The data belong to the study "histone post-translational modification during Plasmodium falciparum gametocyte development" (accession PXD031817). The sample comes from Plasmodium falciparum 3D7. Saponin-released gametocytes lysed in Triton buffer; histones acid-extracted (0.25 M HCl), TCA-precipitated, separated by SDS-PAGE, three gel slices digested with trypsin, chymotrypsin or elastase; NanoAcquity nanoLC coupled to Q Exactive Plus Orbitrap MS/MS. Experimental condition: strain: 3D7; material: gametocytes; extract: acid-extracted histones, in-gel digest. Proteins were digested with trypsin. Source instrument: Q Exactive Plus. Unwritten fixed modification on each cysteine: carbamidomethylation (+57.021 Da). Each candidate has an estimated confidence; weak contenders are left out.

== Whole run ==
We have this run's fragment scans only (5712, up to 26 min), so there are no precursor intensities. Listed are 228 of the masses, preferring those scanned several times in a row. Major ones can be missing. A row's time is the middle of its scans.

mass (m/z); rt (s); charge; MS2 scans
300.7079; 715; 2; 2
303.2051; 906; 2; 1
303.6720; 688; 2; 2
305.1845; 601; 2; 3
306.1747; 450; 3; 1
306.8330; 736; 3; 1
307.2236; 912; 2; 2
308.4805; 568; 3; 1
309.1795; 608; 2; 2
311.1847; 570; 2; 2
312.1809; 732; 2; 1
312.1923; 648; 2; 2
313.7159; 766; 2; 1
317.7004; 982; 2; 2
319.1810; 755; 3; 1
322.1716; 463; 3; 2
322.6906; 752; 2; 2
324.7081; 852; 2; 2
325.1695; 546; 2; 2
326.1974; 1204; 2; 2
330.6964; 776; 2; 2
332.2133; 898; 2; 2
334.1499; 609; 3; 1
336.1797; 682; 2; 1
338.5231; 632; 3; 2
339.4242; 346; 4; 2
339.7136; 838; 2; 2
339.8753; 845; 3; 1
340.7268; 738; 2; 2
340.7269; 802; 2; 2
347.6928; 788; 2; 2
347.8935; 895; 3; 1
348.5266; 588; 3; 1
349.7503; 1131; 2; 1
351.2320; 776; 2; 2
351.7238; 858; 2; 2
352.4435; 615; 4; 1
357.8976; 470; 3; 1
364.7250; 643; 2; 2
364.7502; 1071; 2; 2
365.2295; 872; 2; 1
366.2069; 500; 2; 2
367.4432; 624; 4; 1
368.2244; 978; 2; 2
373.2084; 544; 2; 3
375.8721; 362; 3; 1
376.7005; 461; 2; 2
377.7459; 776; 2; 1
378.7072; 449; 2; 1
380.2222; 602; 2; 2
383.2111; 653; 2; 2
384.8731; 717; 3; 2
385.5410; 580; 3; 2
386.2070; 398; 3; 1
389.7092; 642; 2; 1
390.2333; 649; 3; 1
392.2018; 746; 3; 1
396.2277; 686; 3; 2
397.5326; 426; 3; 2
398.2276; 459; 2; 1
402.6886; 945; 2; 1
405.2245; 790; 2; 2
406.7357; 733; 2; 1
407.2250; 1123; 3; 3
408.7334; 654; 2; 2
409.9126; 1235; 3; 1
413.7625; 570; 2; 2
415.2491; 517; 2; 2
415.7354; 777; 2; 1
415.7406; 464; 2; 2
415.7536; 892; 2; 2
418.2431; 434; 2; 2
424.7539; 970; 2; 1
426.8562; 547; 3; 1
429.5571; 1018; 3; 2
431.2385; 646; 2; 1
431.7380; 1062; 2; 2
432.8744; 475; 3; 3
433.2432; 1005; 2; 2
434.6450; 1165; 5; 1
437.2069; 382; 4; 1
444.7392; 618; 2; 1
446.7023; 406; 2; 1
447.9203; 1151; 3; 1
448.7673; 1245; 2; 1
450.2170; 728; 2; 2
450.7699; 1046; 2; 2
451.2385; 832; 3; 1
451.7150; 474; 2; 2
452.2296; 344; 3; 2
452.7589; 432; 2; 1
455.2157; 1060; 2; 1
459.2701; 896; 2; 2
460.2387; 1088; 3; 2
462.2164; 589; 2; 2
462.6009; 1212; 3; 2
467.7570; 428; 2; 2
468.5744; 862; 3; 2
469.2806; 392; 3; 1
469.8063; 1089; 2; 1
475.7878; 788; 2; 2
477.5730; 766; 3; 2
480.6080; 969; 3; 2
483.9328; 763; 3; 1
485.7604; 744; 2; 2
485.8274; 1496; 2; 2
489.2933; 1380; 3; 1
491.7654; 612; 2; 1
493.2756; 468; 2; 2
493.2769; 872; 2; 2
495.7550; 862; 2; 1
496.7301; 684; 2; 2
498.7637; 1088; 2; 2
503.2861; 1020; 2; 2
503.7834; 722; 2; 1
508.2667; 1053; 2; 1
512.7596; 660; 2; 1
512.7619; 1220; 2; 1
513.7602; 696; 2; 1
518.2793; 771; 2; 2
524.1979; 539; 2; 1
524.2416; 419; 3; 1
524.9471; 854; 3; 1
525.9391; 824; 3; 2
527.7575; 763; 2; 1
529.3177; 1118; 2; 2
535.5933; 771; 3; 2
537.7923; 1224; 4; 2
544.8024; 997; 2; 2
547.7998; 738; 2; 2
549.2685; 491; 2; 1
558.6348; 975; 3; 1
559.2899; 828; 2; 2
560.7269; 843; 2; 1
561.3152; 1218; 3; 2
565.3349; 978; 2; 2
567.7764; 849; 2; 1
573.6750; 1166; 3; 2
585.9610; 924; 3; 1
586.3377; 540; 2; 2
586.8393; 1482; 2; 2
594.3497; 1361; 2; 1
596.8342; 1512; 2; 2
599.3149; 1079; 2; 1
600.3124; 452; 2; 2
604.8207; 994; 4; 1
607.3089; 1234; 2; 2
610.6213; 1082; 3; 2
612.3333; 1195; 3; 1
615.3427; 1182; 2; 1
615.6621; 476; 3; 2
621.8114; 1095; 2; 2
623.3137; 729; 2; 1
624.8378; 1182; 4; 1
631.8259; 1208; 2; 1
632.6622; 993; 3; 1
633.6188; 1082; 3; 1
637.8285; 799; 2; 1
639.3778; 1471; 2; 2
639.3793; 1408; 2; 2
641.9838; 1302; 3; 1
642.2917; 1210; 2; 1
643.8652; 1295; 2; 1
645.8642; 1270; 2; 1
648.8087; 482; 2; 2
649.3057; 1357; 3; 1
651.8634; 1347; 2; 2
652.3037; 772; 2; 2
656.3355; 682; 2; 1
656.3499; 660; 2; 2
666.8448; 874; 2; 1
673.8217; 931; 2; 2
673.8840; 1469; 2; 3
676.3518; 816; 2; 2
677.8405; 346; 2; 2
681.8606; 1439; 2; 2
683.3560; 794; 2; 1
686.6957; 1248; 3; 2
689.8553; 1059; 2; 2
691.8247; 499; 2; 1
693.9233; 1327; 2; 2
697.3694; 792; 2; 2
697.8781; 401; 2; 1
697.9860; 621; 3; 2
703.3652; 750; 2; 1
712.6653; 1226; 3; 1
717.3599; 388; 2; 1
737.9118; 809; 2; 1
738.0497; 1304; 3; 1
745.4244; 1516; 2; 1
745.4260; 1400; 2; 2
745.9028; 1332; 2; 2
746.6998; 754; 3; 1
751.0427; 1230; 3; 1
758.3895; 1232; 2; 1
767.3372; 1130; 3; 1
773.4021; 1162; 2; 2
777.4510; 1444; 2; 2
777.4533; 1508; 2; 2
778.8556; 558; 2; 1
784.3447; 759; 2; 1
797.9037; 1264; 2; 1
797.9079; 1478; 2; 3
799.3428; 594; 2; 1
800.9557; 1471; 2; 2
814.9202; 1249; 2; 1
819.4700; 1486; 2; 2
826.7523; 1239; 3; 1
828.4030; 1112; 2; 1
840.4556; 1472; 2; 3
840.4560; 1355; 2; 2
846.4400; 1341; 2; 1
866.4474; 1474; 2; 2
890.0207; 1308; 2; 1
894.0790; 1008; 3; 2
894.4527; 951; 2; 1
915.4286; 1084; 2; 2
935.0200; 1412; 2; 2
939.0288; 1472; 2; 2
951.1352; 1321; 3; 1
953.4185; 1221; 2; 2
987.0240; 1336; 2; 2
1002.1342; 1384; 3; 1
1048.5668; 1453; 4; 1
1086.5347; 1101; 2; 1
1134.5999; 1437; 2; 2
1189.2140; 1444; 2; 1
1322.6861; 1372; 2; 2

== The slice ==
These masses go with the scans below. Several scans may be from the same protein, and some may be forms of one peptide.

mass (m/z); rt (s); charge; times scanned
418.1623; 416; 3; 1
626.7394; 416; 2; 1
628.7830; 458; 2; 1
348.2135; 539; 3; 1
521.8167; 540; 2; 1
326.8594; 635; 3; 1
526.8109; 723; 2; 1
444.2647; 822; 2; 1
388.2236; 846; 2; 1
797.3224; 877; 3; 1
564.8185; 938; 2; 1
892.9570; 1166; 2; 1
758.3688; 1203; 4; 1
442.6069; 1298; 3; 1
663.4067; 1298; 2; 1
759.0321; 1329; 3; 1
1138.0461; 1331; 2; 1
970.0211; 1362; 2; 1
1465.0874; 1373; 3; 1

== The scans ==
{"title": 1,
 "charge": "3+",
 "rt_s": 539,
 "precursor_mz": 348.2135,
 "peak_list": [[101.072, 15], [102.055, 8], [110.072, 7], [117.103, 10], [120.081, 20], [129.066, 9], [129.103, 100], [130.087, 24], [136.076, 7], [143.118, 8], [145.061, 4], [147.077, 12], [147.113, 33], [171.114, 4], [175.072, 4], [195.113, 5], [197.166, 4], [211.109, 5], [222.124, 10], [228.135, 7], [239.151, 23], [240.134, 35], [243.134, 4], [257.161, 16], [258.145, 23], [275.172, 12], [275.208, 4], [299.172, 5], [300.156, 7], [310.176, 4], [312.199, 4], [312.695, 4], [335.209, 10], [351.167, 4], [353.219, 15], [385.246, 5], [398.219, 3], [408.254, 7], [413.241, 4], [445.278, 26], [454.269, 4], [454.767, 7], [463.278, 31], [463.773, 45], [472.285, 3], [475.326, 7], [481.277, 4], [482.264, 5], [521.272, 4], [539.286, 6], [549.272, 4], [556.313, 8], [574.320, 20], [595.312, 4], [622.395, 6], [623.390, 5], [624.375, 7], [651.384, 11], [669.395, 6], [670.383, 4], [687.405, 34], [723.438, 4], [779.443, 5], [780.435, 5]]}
Best hit: VQKLEGIQK, probability 0.99
Source protein: 60S ribosomal protein L6, putative (PF3D7_1338200, A0A5K1K8V8)
Ion assignments: 101.07: imm Q, 102.06: imm E, 129.10: y1-18, 130.09: y1-17, 147.11: y1, 211.11: b2-17, 228.14: b2, 257.16: y2-18, 258.15: y2-17, 275.17: y2, 299.17: internal-GIQ, 300.16: internal-LEG, 408.25: y7^2+, 413.24: internal-LEGI, 445.28: y4, 463.28: y8-18^2+, 463.77: y8-17^2+, 472.29: y8^2+, 556.31: y5-18, 574.32: y5, 669.40: y6-18, 670.38: y6-17, 687.41: y6

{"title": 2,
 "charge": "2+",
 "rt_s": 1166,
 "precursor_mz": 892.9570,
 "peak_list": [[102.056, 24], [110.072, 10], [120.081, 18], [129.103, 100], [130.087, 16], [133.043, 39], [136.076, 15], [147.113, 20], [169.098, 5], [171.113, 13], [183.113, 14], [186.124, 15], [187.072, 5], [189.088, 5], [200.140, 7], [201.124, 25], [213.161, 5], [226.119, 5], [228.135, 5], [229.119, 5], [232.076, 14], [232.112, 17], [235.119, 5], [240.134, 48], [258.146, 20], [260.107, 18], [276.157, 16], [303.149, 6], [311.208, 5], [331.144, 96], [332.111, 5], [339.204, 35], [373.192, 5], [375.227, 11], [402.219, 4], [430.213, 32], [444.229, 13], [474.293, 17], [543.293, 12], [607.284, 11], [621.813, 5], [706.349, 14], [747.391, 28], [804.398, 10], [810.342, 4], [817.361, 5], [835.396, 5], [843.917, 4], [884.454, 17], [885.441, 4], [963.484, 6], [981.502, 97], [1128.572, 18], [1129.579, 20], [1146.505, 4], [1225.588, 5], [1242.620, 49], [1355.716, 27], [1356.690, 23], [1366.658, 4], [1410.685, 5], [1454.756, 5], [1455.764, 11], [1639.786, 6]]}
Best hit: VACVINFPHGTDVVEK, probability 0.99
Source protein: Deoxyribose-phosphate aldolase, putative (PF3D7_1021600, Q8IJI7)
Ion assignments: 102.06: imm E, 110.07: imm H, 120.08: imm F, 129.10: y1-18, 130.09: y1-17, 133.04: imm C(cam), 147.11: y1, 171.11: b2, 200.14: internal-IN-28, 201.12: internal-VE-28, 213.16: internal-VI, 228.14: internal-IN, 229.12: internal-VE, 232.08: internal-AC, 232.11: internal-CV-28, 235.12: internal-PH, 258.15: y2-18, 260.11: internal-CV, 276.16: y2, 303.15: a3, 331.14: b3, 373.19: internal-CVI, 375.23: y3, 402.22: a4, 430.21: b4, 444.23: internal-ACVI, 474.29: y4, 543.29: b5, 607.28: internal-PHGTDV, 621.81: y11^2+, 747.39: y7, 804.40: b7, 884.45: y8, 963.48: y9-18, 981.50: y9, 1128.57: y10, 1129.58: y10 iso1, 1225.59: y11-17, 1242.62: y11, 1355.72: y12, 1410.69: b13, 1454.76: y13

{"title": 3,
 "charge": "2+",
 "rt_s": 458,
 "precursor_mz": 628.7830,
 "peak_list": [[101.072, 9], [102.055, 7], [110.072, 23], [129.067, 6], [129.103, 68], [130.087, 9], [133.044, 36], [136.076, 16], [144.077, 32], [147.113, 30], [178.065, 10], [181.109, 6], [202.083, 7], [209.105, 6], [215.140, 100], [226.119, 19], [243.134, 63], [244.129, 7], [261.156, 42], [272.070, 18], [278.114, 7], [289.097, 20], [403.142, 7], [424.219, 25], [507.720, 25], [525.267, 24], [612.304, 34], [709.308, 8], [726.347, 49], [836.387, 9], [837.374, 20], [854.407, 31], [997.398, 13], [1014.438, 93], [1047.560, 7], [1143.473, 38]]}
Best hit: IECQNSTYNK, probability 0.99
Source protein: Dynactin subunit 2, putative (PF3D7_1346000, Q8IDN7)
Ion assignments: 101.07: imm Q, 102.06: imm E, 129.10: y1-18, 130.09: y1-17, 133.04: imm C(cam), 136.08: imm Y, 147.11: y1, 202.08: internal-NS, 215.14: a2, 243.13: b2, 244.13: y2-17, 261.16: y2, 278.11: internal-YN, 289.10: internal-CQ, 403.14: internal-CQN, 424.22: y3, 507.72: y8^2+, 525.27: y4, 612.30: y5, 709.31: y6-17, 726.35: y6, 836.39: y7-18, 837.37: y7-17, 854.41: y7, 997.40: y8-17, 1014.44: y8, 1143.47: y9

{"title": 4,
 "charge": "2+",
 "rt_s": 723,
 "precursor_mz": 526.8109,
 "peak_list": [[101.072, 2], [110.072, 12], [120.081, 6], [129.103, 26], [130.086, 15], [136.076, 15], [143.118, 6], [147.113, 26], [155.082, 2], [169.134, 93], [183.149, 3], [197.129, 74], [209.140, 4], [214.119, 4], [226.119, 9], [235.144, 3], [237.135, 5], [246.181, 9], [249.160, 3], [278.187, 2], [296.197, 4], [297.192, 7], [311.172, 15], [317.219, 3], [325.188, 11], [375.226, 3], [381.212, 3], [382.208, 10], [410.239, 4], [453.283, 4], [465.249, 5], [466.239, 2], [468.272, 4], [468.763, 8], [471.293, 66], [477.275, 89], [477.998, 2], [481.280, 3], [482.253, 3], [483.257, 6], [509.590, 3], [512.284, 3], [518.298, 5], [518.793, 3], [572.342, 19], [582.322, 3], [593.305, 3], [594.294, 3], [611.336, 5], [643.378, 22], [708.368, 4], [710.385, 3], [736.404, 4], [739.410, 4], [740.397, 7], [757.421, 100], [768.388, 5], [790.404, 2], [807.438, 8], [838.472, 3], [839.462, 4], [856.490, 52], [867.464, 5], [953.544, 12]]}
Best hit: VPVNATPGAVK, probability 0.99
Source protein: Deoxyribose-phosphate aldolase, putative (PF3D7_1021600, Q8IJI7)
Ion assignments: 129.10: y1-18, 130.09: y1-17, 147.11: y1, 155.08: internal-PG, 169.13: a2, 197.13: b2, 214.12: internal-VN, 226.12: internal-PGA, 246.18: y2, 278.19: b3-18, 296.20: b3, 311.17: internal-PVN, 317.22: y3, 325.19: internal-PGAV, 382.21: internal-PVNA, 410.24: b4, 453.28: a5, 468.27: y10-18^2+, 468.76: y10-17^2+, 471.29: y5, 477.28: y10^2+, 481.28: b5, 483.26: internal-PVNAT, 518.30: prec-17^2+, 572.34: y6, 582.32: b6, 643.38: y7, 736.40: b8, 739.41: y8-18, 740.40: y8-17, 757.42: y8, 790.40: b9-17, 807.44: b9, 838.47: y9-18, 839.46: y9-17, 856.49: y9, 953.54: y10

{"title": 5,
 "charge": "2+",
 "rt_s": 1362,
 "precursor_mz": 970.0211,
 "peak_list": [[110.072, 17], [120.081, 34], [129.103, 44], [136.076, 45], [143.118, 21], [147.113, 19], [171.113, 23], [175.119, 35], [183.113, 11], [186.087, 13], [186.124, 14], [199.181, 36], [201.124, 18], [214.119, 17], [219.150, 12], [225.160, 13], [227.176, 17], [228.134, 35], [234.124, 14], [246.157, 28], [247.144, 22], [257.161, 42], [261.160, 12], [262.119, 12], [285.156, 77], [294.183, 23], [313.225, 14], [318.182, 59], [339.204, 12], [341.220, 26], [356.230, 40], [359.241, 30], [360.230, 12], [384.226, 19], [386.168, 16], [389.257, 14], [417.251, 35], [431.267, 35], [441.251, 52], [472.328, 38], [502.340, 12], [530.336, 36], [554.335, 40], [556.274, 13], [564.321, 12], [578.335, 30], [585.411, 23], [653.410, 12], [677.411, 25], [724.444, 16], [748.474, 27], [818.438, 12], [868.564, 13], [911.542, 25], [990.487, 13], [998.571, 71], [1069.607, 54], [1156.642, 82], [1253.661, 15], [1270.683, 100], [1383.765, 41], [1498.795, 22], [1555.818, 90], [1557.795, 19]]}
Best hit: VAGGVGDLNSASYYILLAR, probability 0.99
Source protein: Deoxyribose-phosphate aldolase, putative (PF3D7_1021600, Q8IJI7)
Ion assignments: 136.08: imm Y, 143.12: a2, 171.11: b2, 175.12: y1, 186.09: internal-AGG, 199.18: internal-IL-28, 214.12: internal-GGV, 227.18: internal-IL, 228.13: b3, 246.16: y2, 257.16: a4, 285.16: b4, 356.23: a5, 359.24: y3, 384.23: b5, 441.25: b6, 472.33: y4, 556.27: b7, 585.41: y5, 748.47: y6, 911.54: y7, 998.57: y8, 1069.61: y9, 1156.64: y10, 1253.66: y11-17, 1270.68: y11, 1383.77: y12, 1498.80: y13, 1555.82: y14

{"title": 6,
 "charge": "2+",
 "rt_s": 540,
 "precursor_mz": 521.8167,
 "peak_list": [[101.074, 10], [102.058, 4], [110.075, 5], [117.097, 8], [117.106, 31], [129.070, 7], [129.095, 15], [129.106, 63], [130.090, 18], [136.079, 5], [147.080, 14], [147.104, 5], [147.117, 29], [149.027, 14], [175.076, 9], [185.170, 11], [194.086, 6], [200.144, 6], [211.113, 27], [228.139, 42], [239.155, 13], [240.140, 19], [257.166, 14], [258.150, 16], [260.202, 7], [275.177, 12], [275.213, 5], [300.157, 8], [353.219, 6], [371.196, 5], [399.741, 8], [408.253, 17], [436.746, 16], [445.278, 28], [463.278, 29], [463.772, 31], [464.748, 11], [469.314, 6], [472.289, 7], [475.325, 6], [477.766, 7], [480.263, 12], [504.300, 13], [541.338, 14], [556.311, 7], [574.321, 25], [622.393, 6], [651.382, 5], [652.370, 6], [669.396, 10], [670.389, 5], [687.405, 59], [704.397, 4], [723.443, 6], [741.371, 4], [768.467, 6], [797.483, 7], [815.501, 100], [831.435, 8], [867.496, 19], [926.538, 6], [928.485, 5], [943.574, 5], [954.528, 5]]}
Same neutral mass as scan 1, in a different charge state and at about the same time. Shared peaks include scan 1's y4, y5, y6, y7^2+ and y8^2+.
Best hit: VQKLEGIQK, probability 0.99
Source protein: 60S ribosomal protein L6, putative (PF3D7_1338200, A0A5K1K8V8)
Ion assignments: 300.16: internal-LEG, 399.74: y7-17^2+, 408.25: y7^2+, 445.28: y4, 463.28: y8-18^2+, 463.77: y8-17^2+, 469.31: b4, 472.29: y8^2+, 556.31: y5-18, 574.32: y5, 669.40: y6-18, 687.41: y6, 768.47: b7, 797.48: y7-18, 815.50: y7, 926.54: y8-17

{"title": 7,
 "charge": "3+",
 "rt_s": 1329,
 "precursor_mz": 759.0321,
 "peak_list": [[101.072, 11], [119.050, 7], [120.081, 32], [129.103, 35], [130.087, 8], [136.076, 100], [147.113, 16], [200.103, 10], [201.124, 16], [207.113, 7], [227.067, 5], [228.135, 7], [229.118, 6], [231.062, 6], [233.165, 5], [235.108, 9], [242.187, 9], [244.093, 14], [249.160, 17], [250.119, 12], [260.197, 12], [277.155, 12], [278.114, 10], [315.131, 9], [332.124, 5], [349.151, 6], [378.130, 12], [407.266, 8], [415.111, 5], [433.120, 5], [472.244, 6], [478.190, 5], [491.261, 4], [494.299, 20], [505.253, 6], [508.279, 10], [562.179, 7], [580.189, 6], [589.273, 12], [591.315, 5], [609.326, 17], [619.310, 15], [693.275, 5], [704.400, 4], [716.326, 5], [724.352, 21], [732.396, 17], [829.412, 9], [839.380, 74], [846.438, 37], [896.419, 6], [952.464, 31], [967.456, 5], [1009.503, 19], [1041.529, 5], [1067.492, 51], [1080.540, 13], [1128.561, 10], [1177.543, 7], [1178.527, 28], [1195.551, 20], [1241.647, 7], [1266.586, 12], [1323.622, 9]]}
Best hit: LKDDFLNYAQDIDDDSFIK, probability 0.99
Source protein: 60S ribosomal protein L6, putative (PF3D7_1338200, A0A5K1K8V8)
Ion assignments: 101.07: imm Q, 120.08: imm F, 129.10: y1-18, 130.09: y1-17, 136.08: imm Y, 147.11: y1, 200.10: internal-AQ, 201.12: internal-DI-28, 207.11: internal-YA-28, 228.14: internal-LN, 229.12: internal-DI, 231.06: internal-DD, 235.11: internal-YA, 242.19: b2, 244.09: internal-QD, 250.12: internal-NY-28, 260.20: y2, 278.11: internal-NY, 315.13: internal-AQD, 349.15: internal-NYA, 378.13: internal-DDF, 407.27: y3, 433.12: internal-DDDS, 472.24: b4, 494.30: y4, 505.25: b8^2+, 589.27: y10-18^2+, 591.32: y5-18, 609.33: y5, 619.31: b5, 704.40: a6, 724.35: y6, 732.40: b6, 829.41: b7-17, 839.38: y7, 846.44: b7, 952.46: y8, 1009.50: b8, 1067.49: y9, 1080.54: b9, 1177.54: y10-18, 1178.53: y10-17, 1195.55: y10, 1266.59: y11, 1323.62: b11

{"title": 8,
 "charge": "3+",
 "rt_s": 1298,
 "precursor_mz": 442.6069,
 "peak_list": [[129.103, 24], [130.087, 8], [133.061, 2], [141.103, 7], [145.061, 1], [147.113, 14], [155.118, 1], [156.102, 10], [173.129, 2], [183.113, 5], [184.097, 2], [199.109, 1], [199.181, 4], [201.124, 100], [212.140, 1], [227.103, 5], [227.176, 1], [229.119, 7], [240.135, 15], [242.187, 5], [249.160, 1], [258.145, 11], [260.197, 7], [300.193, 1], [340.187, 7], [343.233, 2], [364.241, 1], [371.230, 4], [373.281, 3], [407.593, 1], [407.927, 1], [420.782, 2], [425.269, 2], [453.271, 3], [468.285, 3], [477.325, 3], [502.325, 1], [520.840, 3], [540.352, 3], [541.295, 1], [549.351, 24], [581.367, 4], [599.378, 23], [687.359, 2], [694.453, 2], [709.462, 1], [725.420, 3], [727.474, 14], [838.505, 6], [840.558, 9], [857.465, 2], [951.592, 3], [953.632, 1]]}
Best hit: DIGSLLKPEILK, probability 0.99
Source protein: 60S ribosomal protein L6, putative (PF3D7_1338200, A0A5K1K8V8)
Ion assignments: 129.10: y1-18, 130.09: y1-17, 145.06: internal-GS, 147.11: y1, 199.11: internal-PE-28, 199.18: internal-LL-28, 201.12: a2, 227.10: internal-PE, 227.18: internal-LL, 229.12: b2, 242.19: y2-18, 258.15: a3, 260.20: y2, 300.19: y5^2+, 340.19: internal-PEI, 364.24: y6^2+, 371.23: internal-IGSL, 373.28: y3, 420.78: y7^2+, 453.27: internal-PEIL, 468.29: internal-LKPE, 477.33: y8^2+, 502.33: y4, 520.84: y9^2+, 549.35: y10^2+, 581.37: y5-18, 599.38: y5, 709.46: y6-18, 727.47: y6, 840.56: y7

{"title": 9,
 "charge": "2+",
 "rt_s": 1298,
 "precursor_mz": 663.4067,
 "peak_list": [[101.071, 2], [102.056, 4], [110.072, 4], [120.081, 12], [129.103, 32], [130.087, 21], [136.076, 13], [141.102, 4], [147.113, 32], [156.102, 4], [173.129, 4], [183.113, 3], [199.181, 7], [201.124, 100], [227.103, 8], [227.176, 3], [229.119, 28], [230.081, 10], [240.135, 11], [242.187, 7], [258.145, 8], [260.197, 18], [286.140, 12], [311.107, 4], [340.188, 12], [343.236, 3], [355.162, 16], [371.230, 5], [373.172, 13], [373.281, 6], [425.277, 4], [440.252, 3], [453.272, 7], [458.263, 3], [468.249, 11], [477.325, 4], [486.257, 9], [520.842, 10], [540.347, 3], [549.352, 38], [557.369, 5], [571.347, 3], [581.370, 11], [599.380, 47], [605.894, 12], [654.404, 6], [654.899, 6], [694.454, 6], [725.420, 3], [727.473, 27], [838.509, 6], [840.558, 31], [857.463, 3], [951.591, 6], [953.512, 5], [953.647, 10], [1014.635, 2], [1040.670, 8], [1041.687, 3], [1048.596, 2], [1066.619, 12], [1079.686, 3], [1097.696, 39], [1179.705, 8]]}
Same neutral mass as scan 8, in a different charge state and at about the same time. Shared peaks include scan 8's y2, y3, y5, y6, y7, y8^2+, y9^2+ and y10^2+.
Best hit: DIGSLLKPEILK, probability 0.99
Source protein: 60S ribosomal protein L6, putative (PF3D7_1338200, A0A5K1K8V8)
Ion assignments: 102.06: imm E, 129.10: y1-18, 130.09: y1-17, 147.11: y1, 199.18: internal-LL-28, 201.12: a2, 227.10: internal-PE, 227.18: internal-LL, 229.12: b2, 242.19: y2-18, 258.15: a3, 260.20: y2, 286.14: b3, 340.19: internal-PEI, 355.16: b4-18, 371.23: internal-IGSL, 373.17: b4, 373.28: y3, 453.27: internal-PEIL, 458.26: a5, 468.25: b5-18, 477.33: y8^2+, 486.26: b5, 520.84: y9^2+, 540.35: y10-18^2+, 549.35: y10^2+, 581.37: y5-18, 599.38: y5, 605.89: y11^2+, 654.40: prec-18^2+, 654.90: prec-17^2+, 727.47: y6, 840.56: y7, 953.65: y8, 1040.67: y9, 1066.62: b10, 1079.69: y10-18, 1097.70: y10, 1179.71: b11

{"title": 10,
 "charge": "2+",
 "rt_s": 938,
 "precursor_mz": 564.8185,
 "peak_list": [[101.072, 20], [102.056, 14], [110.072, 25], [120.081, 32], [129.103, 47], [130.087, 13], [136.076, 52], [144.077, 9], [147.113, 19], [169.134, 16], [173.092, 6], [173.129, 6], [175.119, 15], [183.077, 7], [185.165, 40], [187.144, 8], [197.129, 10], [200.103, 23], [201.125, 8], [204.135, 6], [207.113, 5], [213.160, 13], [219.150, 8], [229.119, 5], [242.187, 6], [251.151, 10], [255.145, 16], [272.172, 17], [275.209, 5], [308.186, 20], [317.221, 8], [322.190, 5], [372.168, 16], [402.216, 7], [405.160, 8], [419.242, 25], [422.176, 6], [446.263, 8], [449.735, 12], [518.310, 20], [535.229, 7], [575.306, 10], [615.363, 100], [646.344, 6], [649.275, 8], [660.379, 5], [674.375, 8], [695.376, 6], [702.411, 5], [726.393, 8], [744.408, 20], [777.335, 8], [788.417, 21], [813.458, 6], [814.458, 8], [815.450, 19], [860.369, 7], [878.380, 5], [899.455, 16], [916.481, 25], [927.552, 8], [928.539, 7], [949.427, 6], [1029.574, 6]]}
Best hit: VLQNVEEGLK, probability 0.99
Source protein: Deoxyribose-phosphate aldolase, putative (PF3D7_1021600, Q8IJI7)
Ion assignments: 101.07: imm Q, 102.06: imm E, 129.10: y1-18, 130.09: y1-17, 147.11: y1, 185.17: a2, 213.16: b2, 242.19: y2-18, 317.22: y3, 446.26: y4, 449.74: y8-18^2+, 575.31: y5, 674.38: y6, 788.42: y7, 899.46: y8-17, 916.48: y8, 1029.57: y9
Probably co-isolated: YAHYNQTAEPVFPR, charge 3, m/z 564.94; its peaks: 175.12: y1, 272.17: y2, 372.17: b3, 419.24: y3, 518.31: y4, 535.23: b4, 615.36: y5, 649.28: b5, 744.41: y6, 777.34: b6, 815.45: y7, 878.38: b7, 949.43: b8

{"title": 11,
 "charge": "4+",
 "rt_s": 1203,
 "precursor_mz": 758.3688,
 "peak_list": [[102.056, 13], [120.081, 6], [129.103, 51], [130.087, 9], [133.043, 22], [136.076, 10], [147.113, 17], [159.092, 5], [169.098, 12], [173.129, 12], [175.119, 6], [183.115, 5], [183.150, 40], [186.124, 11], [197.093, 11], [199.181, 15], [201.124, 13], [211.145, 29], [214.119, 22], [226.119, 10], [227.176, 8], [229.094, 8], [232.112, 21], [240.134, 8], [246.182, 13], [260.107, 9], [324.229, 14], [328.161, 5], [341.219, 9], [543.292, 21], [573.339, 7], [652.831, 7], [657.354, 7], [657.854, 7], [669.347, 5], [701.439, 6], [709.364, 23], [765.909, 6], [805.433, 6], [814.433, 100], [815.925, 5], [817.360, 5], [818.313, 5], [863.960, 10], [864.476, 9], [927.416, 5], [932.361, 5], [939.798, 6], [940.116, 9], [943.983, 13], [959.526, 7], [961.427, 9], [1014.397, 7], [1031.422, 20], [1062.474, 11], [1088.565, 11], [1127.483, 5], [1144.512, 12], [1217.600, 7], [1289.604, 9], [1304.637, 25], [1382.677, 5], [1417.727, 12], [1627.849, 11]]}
Best hit: VNNGGCDKDAICVPILSEEEEKNNVVK, probability 0.99
Source protein: Uncharacterized protein (PF3D7_1403200, C6S3H3)
Ion assignments: 102.06: imm E, 129.10: y1-18, 130.09: y1-17, 133.04: imm C(cam), 147.11: y1, 173.13: y3^2+, 183.12: internal-LS-18, 183.15: internal-PI-28, 186.12: a2, 197.09: b2-17, 199.18: internal-IL-28, 201.12: internal-LS, 211.15: internal-PI, 214.12: b2, 227.18: internal-IL, 229.09: internal-NN, 232.11: internal-CV-28, 246.18: y2, 260.11: internal-CV, 324.23: internal-PIL, 328.16: b3, 543.29: y14^3+, 573.34: y5, 652.83: y11^2+, 669.35: internal-PILSEE, 701.44: y6, 709.36: y12^2+, 765.91: y13^2+, 805.43: y14-18^2+, 814.43: y14^2+, 863.96: y15^2+, 939.80: y25^3+, 943.98: y16^2+, 959.53: y8, 1014.40: b10-17, 1031.42: b10, 1088.57: y9, 1127.48: b11-17, 1144.51: b11, 1217.60: y10, 1304.64: y11, 1417.73: y12, 1627.85: y14

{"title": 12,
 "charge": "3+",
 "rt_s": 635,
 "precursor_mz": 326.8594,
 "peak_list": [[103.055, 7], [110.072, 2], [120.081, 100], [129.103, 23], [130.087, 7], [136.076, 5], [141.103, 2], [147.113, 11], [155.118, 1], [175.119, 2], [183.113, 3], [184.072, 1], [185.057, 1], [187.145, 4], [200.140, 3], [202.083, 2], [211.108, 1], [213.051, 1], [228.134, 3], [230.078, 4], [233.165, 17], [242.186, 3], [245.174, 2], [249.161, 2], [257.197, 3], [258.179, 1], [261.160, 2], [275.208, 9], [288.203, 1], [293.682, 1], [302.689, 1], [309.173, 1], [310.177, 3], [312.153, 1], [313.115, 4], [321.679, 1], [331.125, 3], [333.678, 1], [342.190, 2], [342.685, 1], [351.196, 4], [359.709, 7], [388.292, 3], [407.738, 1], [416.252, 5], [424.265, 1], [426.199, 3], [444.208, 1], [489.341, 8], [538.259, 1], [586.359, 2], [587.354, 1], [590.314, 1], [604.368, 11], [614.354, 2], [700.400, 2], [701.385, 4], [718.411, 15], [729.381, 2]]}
Best hit: FINDTIKK, probability 0.99
Source protein: Deoxyribose-phosphate aldolase, putative (PF3D7_1021600, Q8IJI7)
Ion assignments: 120.08: imm F, 129.10: y1-18, 130.09: y1-17, 147.11: y1, 200.14: internal-IN-28, 202.08: internal-ND-28, 228.13: internal-IN, 230.08: internal-ND, 233.17: a2, 242.19: internal-IK, 245.17: y4^2+, 257.20: y2-18, 258.18: y2-17, 261.16: b2, 275.21: y2, 293.68: y5-18^2+, 302.69: y5^2+, 313.12: internal-NDT-18, 331.13: internal-NDT, 351.20: y6-17^2+, 359.71: y6^2+, 388.29: y3, 407.74: y7-17^2+, 416.25: y7^2+, 444.21: internal-INDT, 489.34: y4, 586.36: y5-18, 604.37: y5, 700.40: y6-18, 701.39: y6-17, 718.41: y6

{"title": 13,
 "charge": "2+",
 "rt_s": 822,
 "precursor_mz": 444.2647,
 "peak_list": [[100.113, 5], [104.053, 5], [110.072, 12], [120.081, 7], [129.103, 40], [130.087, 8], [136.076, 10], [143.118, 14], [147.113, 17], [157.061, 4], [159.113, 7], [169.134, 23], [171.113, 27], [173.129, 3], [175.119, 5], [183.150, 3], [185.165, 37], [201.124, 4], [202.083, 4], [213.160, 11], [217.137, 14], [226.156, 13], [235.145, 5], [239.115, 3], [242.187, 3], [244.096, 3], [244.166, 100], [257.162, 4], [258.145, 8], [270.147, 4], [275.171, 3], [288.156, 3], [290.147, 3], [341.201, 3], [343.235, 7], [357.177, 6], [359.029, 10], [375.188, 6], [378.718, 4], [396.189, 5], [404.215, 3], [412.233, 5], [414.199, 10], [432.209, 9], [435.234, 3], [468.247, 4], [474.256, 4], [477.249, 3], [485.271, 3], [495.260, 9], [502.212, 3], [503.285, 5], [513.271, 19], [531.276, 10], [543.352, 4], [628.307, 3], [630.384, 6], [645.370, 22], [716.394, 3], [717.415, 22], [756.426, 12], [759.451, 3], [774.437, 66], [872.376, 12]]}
Best hit: IGSSSLVPK, probability 0.99
Source protein: Deoxyribose-phosphate aldolase, putative (PF3D7_1021600, Q8IJI7)
Ion assignments: 129.10: y1-18, 130.09: y1-17, 143.12: a2, 147.11: y1, 171.11: b2, 173.13: internal-SL-28, 185.17: internal-LV-28, 201.12: internal-SL, 213.16: internal-LV, 226.16: y2-18, 244.17: y2, 258.15: b3, 270.15: internal-SSL-18, 288.16: internal-SSL, 343.24: y3, 375.19: internal-SSSL, 378.72: y8-18^2+, 404.22: a5, 414.20: b5-18, 432.21: b5, 543.35: y5, 630.38: y6, 717.42: y7, 756.43: y8-18, 774.44: y8

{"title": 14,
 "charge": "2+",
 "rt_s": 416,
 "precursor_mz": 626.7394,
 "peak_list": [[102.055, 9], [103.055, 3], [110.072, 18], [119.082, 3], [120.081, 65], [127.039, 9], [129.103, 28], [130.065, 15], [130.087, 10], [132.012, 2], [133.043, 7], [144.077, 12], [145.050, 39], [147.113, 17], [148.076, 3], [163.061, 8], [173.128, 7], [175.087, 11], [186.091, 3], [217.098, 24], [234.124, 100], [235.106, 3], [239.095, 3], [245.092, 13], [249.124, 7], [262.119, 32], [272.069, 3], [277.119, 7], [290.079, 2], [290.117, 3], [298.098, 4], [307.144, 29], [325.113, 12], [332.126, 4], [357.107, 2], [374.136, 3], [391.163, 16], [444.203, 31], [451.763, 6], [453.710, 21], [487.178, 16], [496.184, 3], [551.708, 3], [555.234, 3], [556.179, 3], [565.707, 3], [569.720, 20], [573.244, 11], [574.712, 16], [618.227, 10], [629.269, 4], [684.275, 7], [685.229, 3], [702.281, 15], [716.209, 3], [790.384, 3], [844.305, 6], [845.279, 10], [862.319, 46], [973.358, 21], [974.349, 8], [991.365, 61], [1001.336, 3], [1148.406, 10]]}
Best hit: NFECEEHCK, probability 0.99
Source protein: Uncharacterized protein (PF3D7_1403200, C6S3H3)
Ion assignments: 102.06: imm E, 110.07: imm H, 120.08: imm F, 129.10: y1-18, 130.09: y1-17, 133.04: imm C(cam), 147.11: y1, 234.12: a2, 245.09: b2-17, 249.12: internal-FE-28, 262.12: b2, 272.07: internal-EC-18, 277.12: internal-FE, 290.08: internal-EC, 290.12: y2-17, 298.10: internal-HC, 307.14: y2, 374.14: b3-17, 391.16: b3, 444.20: y3, 487.18: y7-18^2+, 496.18: y7^2+, 555.23: y4-18, 556.18: internal-CEEH, 569.72: y8^2+, 573.24: y4, 618.23: prec-17^2+, 684.28: y5-18, 702.28: y5, 844.31: y6-18, 862.32: y6, 973.36: y7-18, 991.37: y7

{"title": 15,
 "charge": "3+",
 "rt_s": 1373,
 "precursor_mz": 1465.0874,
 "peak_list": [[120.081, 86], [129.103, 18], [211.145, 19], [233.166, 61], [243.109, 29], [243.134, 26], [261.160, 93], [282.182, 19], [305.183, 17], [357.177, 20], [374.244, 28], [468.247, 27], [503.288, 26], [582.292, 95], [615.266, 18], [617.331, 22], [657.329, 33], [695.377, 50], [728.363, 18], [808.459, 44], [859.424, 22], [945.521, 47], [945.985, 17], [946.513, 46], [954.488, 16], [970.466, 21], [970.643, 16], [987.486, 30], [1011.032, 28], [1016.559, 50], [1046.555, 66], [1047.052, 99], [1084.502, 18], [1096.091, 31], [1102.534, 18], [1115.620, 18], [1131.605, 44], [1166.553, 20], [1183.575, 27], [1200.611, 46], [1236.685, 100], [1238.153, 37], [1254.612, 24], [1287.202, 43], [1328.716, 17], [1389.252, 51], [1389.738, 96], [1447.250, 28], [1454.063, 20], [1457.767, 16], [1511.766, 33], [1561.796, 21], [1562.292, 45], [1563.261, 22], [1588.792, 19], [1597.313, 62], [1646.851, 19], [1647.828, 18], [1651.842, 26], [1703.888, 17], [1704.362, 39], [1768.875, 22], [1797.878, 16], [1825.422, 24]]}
Best hit: unidentified

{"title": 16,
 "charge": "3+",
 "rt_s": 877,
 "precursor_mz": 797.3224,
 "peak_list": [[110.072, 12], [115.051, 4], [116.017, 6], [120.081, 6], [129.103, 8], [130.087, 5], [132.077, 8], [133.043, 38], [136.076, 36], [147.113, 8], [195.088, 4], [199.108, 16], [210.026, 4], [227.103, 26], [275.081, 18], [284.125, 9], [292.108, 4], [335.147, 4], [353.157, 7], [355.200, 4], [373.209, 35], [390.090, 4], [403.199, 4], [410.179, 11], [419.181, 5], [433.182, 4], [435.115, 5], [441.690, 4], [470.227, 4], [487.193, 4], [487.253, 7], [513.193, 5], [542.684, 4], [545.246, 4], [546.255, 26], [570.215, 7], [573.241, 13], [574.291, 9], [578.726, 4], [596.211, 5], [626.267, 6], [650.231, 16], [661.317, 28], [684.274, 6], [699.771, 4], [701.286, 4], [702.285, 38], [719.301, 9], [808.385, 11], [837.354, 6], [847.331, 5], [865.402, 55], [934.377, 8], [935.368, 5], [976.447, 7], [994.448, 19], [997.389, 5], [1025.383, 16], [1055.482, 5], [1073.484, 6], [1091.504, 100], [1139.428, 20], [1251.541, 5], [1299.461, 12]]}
Best hit: NTHGYEYCNCPEGFSSNPEK, probability 0.99
Source protein: Uncharacterized protein (PF3D7_1403200, C6S3H3)
Ion assignments: 110.07: imm H, 120.08: imm F, 129.10: y1-18, 130.09: y1-17, 133.04: imm C(cam), 136.08: imm Y, 147.11: y1, 195.09: internal-HG, 199.11: internal-PE-28, 227.10: internal-PE, 275.08: internal-CN, 284.13: internal-PEG, 335.15: b3-18, 353.16: b3, 355.20: y3-18, 373.21: y3, 410.18: b4, 433.18: b7^2+, 435.12: internal-CNC, 470.23: y4-17, 487.19: internal-HGYE, 487.25: y4, 513.19: b8^2+, 545.25: a5, 546.26: y10^2+, 570.22: b9^2+, 573.24: b5, 574.29: y5, 626.27: y11^2+, 650.23: b10^2+, 661.32: y6, 684.27: b6-18, 702.29: b6, 808.39: y7, 847.33: b7-18, 865.40: y8, 976.45: y9-18, 994.45: y9, 997.39: a8, 1025.38: b8, 1073.48: y10-18, 1091.50: y10, 1139.43: b9, 1251.54: y11, 1299.46: b10

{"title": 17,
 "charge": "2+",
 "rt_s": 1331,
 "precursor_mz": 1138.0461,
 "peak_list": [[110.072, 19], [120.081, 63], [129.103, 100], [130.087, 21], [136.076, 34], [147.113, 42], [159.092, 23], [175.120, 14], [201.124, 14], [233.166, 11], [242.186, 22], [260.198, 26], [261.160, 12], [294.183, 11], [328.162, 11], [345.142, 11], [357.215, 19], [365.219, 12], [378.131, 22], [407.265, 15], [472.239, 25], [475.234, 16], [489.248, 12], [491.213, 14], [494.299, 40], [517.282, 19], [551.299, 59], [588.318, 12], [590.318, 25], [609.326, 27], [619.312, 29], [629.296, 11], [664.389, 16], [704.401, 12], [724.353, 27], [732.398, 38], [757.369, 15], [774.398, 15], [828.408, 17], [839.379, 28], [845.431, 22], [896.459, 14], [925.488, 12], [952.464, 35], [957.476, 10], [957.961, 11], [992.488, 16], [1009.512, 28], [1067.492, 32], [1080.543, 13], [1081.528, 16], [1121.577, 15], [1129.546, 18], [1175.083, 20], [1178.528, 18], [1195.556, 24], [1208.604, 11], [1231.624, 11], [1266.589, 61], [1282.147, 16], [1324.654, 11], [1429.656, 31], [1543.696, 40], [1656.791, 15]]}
Same neutral mass as scan 7, at another charge and at about the same time. The peaks in common include that scan's y4, y5, y6, y7, y8, y9, y10 and y11.
Best hit: LKDDFLNYAQDIDDDSFIK, probability 0.99
Source protein: 60S ribosomal protein L6, putative (PF3D7_1338200, A0A5K1K8V8)
Ion assignments: 120.08: imm F, 129.10: y1-18, 130.09: y1-17, 136.08: imm Y, 147.11: y1, 233.17: internal-FL-28, 242.19: b2, 260.20: y2, 261.16: internal-FL, 357.22: b3, 378.13: internal-DDF, 407.27: y3, 472.24: b4, 491.21: internal-DDFL, 494.30: y4, 609.33: y5, 619.31: b5, 704.40: a6, 724.35: y6, 732.40: b6, 839.38: y7, 952.46: y8, 1009.51: b8, 1067.49: y9, 1080.54: b9, 1178.53: y10-17, 1195.56: y10, 1208.60: b10, 1266.59: y11, 1429.66: y12, 1543.70: y13, 1656.79: y14

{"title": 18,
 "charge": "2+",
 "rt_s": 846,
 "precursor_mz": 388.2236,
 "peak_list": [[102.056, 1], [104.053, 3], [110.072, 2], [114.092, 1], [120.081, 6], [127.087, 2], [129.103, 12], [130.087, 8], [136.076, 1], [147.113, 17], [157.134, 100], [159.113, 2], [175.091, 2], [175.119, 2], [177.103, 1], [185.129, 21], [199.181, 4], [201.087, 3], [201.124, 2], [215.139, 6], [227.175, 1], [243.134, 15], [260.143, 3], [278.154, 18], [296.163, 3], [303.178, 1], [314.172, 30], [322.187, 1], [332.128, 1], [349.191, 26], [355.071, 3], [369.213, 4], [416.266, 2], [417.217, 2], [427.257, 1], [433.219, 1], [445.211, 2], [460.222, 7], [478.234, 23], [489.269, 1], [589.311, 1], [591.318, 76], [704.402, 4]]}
Best hit: AIIEAMK, probability 0.99
Source protein: Deoxyribose-phosphate aldolase, putative (PF3D7_1021600, Q8IJI7)
Ion assignments: 102.06: imm E, 104.05: imm M, 129.10: y1-18, 130.09: y1-17, 147.11: y1, 157.13: a2, 185.13: b2, 199.18: internal-II-28, 201.09: internal-EA, 215.14: internal-IE-28, 227.18: internal-II, 243.13: internal-IE, 260.14: y2-18, 278.15: y2, 296.16: y5^2+, 314.17: internal-IEA, 332.13: internal-EAM, 349.19: y3, 427.26: b4, 445.21: internal-IEAM, 460.22: y4-18, 478.23: y4, 591.32: y5, 704.40: y6

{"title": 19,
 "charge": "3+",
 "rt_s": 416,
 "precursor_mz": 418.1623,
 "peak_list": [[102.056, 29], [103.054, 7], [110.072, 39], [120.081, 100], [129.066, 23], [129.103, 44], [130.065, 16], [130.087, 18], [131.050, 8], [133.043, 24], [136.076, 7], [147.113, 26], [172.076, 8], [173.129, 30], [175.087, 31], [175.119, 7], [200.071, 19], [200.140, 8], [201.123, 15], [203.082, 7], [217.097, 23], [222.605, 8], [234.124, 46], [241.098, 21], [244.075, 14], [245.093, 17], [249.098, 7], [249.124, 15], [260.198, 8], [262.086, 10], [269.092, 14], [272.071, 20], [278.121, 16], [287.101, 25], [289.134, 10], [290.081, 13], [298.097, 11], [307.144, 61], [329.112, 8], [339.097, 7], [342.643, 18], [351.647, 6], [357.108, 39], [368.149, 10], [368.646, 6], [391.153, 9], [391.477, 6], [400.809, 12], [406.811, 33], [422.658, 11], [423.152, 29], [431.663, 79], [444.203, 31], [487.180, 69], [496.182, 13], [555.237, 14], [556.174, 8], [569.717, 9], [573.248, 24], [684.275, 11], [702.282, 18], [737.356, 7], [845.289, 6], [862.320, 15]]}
Same neutral mass as scan 14, in a different charge state and at about the same time. Recurring here: scan 14's y1, y2, y3, y4, y5, y6, y7^2+ and y8^2+.
Best hit: NFECEEHCK, probability 0.99
Source protein: Uncharacterized protein (PF3D7_1403200, C6S3H3)
Ion assignments: 102.06: imm E, 110.07: imm H, 120.08: imm F, 129.10: y1-18, 130.09: y1-17, 133.04: imm C(cam), 147.11: y1, 222.61: y3^2+, 234.12: a2, 245.09: b2-17, 262.09: internal-EC-28, 272.07: internal-EC-18, 278.12: y4-18^2+, 289.13: y2-18, 290.08: internal-EC, 298.10: internal-HC, 307.14: y2, 342.64: y5-18^2+, 351.65: y5^2+, 422.66: y6-18^2+, 423.15: y6-17^2+, 431.66: y6^2+, 444.20: y3, 487.18: y7-18^2+, 496.18: y7^2+, 555.24: y4-18, 569.72: y8^2+, 573.25: y4, 684.28: y5-18, 702.28: y5, 845.29: y6-17, 862.32: y6

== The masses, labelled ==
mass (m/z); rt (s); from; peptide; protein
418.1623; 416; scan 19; NFECEEHCK; Uncharacterized protein (C6S3H3)
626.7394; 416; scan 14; NFECEEHCK; Uncharacterized protein (C6S3H3)
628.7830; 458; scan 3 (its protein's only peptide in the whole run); IECQNSTYNK; Dynactin subunit 2, putative (Q8IDN7) (rests on one peptide)
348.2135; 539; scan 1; VQKLEGIQK; 60S ribosomal protein L6, putative (A0A5K1K8V8)
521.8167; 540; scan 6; VQKLEGIQK; 60S ribosomal protein L6, putative (A0A5K1K8V8)
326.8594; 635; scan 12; FINDTIKK; Deoxyribose-phosphate aldolase, putative (Q8IJI7)
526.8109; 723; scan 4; VPVNATPGAVK; Deoxyribose-phosphate aldolase, putative (Q8IJI7)
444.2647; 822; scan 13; IGSSSLVPK; Deoxyribose-phosphate aldolase, putative (Q8IJI7)
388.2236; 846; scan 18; AIIEAMK; Deoxyribose-phosphate aldolase, putative (Q8IJI7)
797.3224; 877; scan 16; NTHGYEYCNCPEGFSSNPEK; Uncharacterized protein (C6S3H3)
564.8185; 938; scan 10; VLQNVEEGLK; Deoxyribose-phosphate aldolase, putative (Q8IJI7)
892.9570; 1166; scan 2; VACVINFPHGTDVVEK; Deoxyribose-phosphate aldolase, putative (Q8IJI7)
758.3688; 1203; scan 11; VNNGGCDKDAICVPILSEEEEKNNVVK; Uncharacterized protein (C6S3H3)
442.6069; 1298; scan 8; DIGSLLKPEILK; 60S ribosomal protein L6, putative (A0A5K1K8V8)
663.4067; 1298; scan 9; DIGSLLKPEILK; 60S ribosomal protein L6, putative (A0A5K1K8V8)
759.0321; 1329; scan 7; LKDDFLNYAQDIDDDSFIK; 60S ribosomal protein L6, putative (A0A5K1K8V8)
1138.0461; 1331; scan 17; LKDDFLNYAQDIDDDSFIK; 60S ribosomal protein L6, putative (A0A5K1K8V8)
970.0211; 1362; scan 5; VAGGVGDLNSASYYILLAR; Deoxyribose-phosphate aldolase, putative (Q8IJI7)
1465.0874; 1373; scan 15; unassigned; -

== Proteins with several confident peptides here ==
- Scans 1, 6, 7, 8, 9 and 17: 3 peptides of 60S ribosomal protein L6, putative (PF3D7_1338200, A0A5K1K8V8). These scans cover residues 120-138 and 176-196 of its 221 residues.
- Scans 2, 4, 5, 10, 12, 13 and 18: 7 peptides of Deoxyribose-phosphate aldolase, putative (PF3D7_1021600, Q8IJI7). These scans cover residues 57-64, 73-88, 113-122, 177-194, 211-229 and 244-252 of its 263 residues.
- Scans 11, 14, 16 and 19: 3 peptides of Uncharacterized protein (PF3D7_1403200, C6S3H3). These scans cover residues 215-270 of its 291 residues.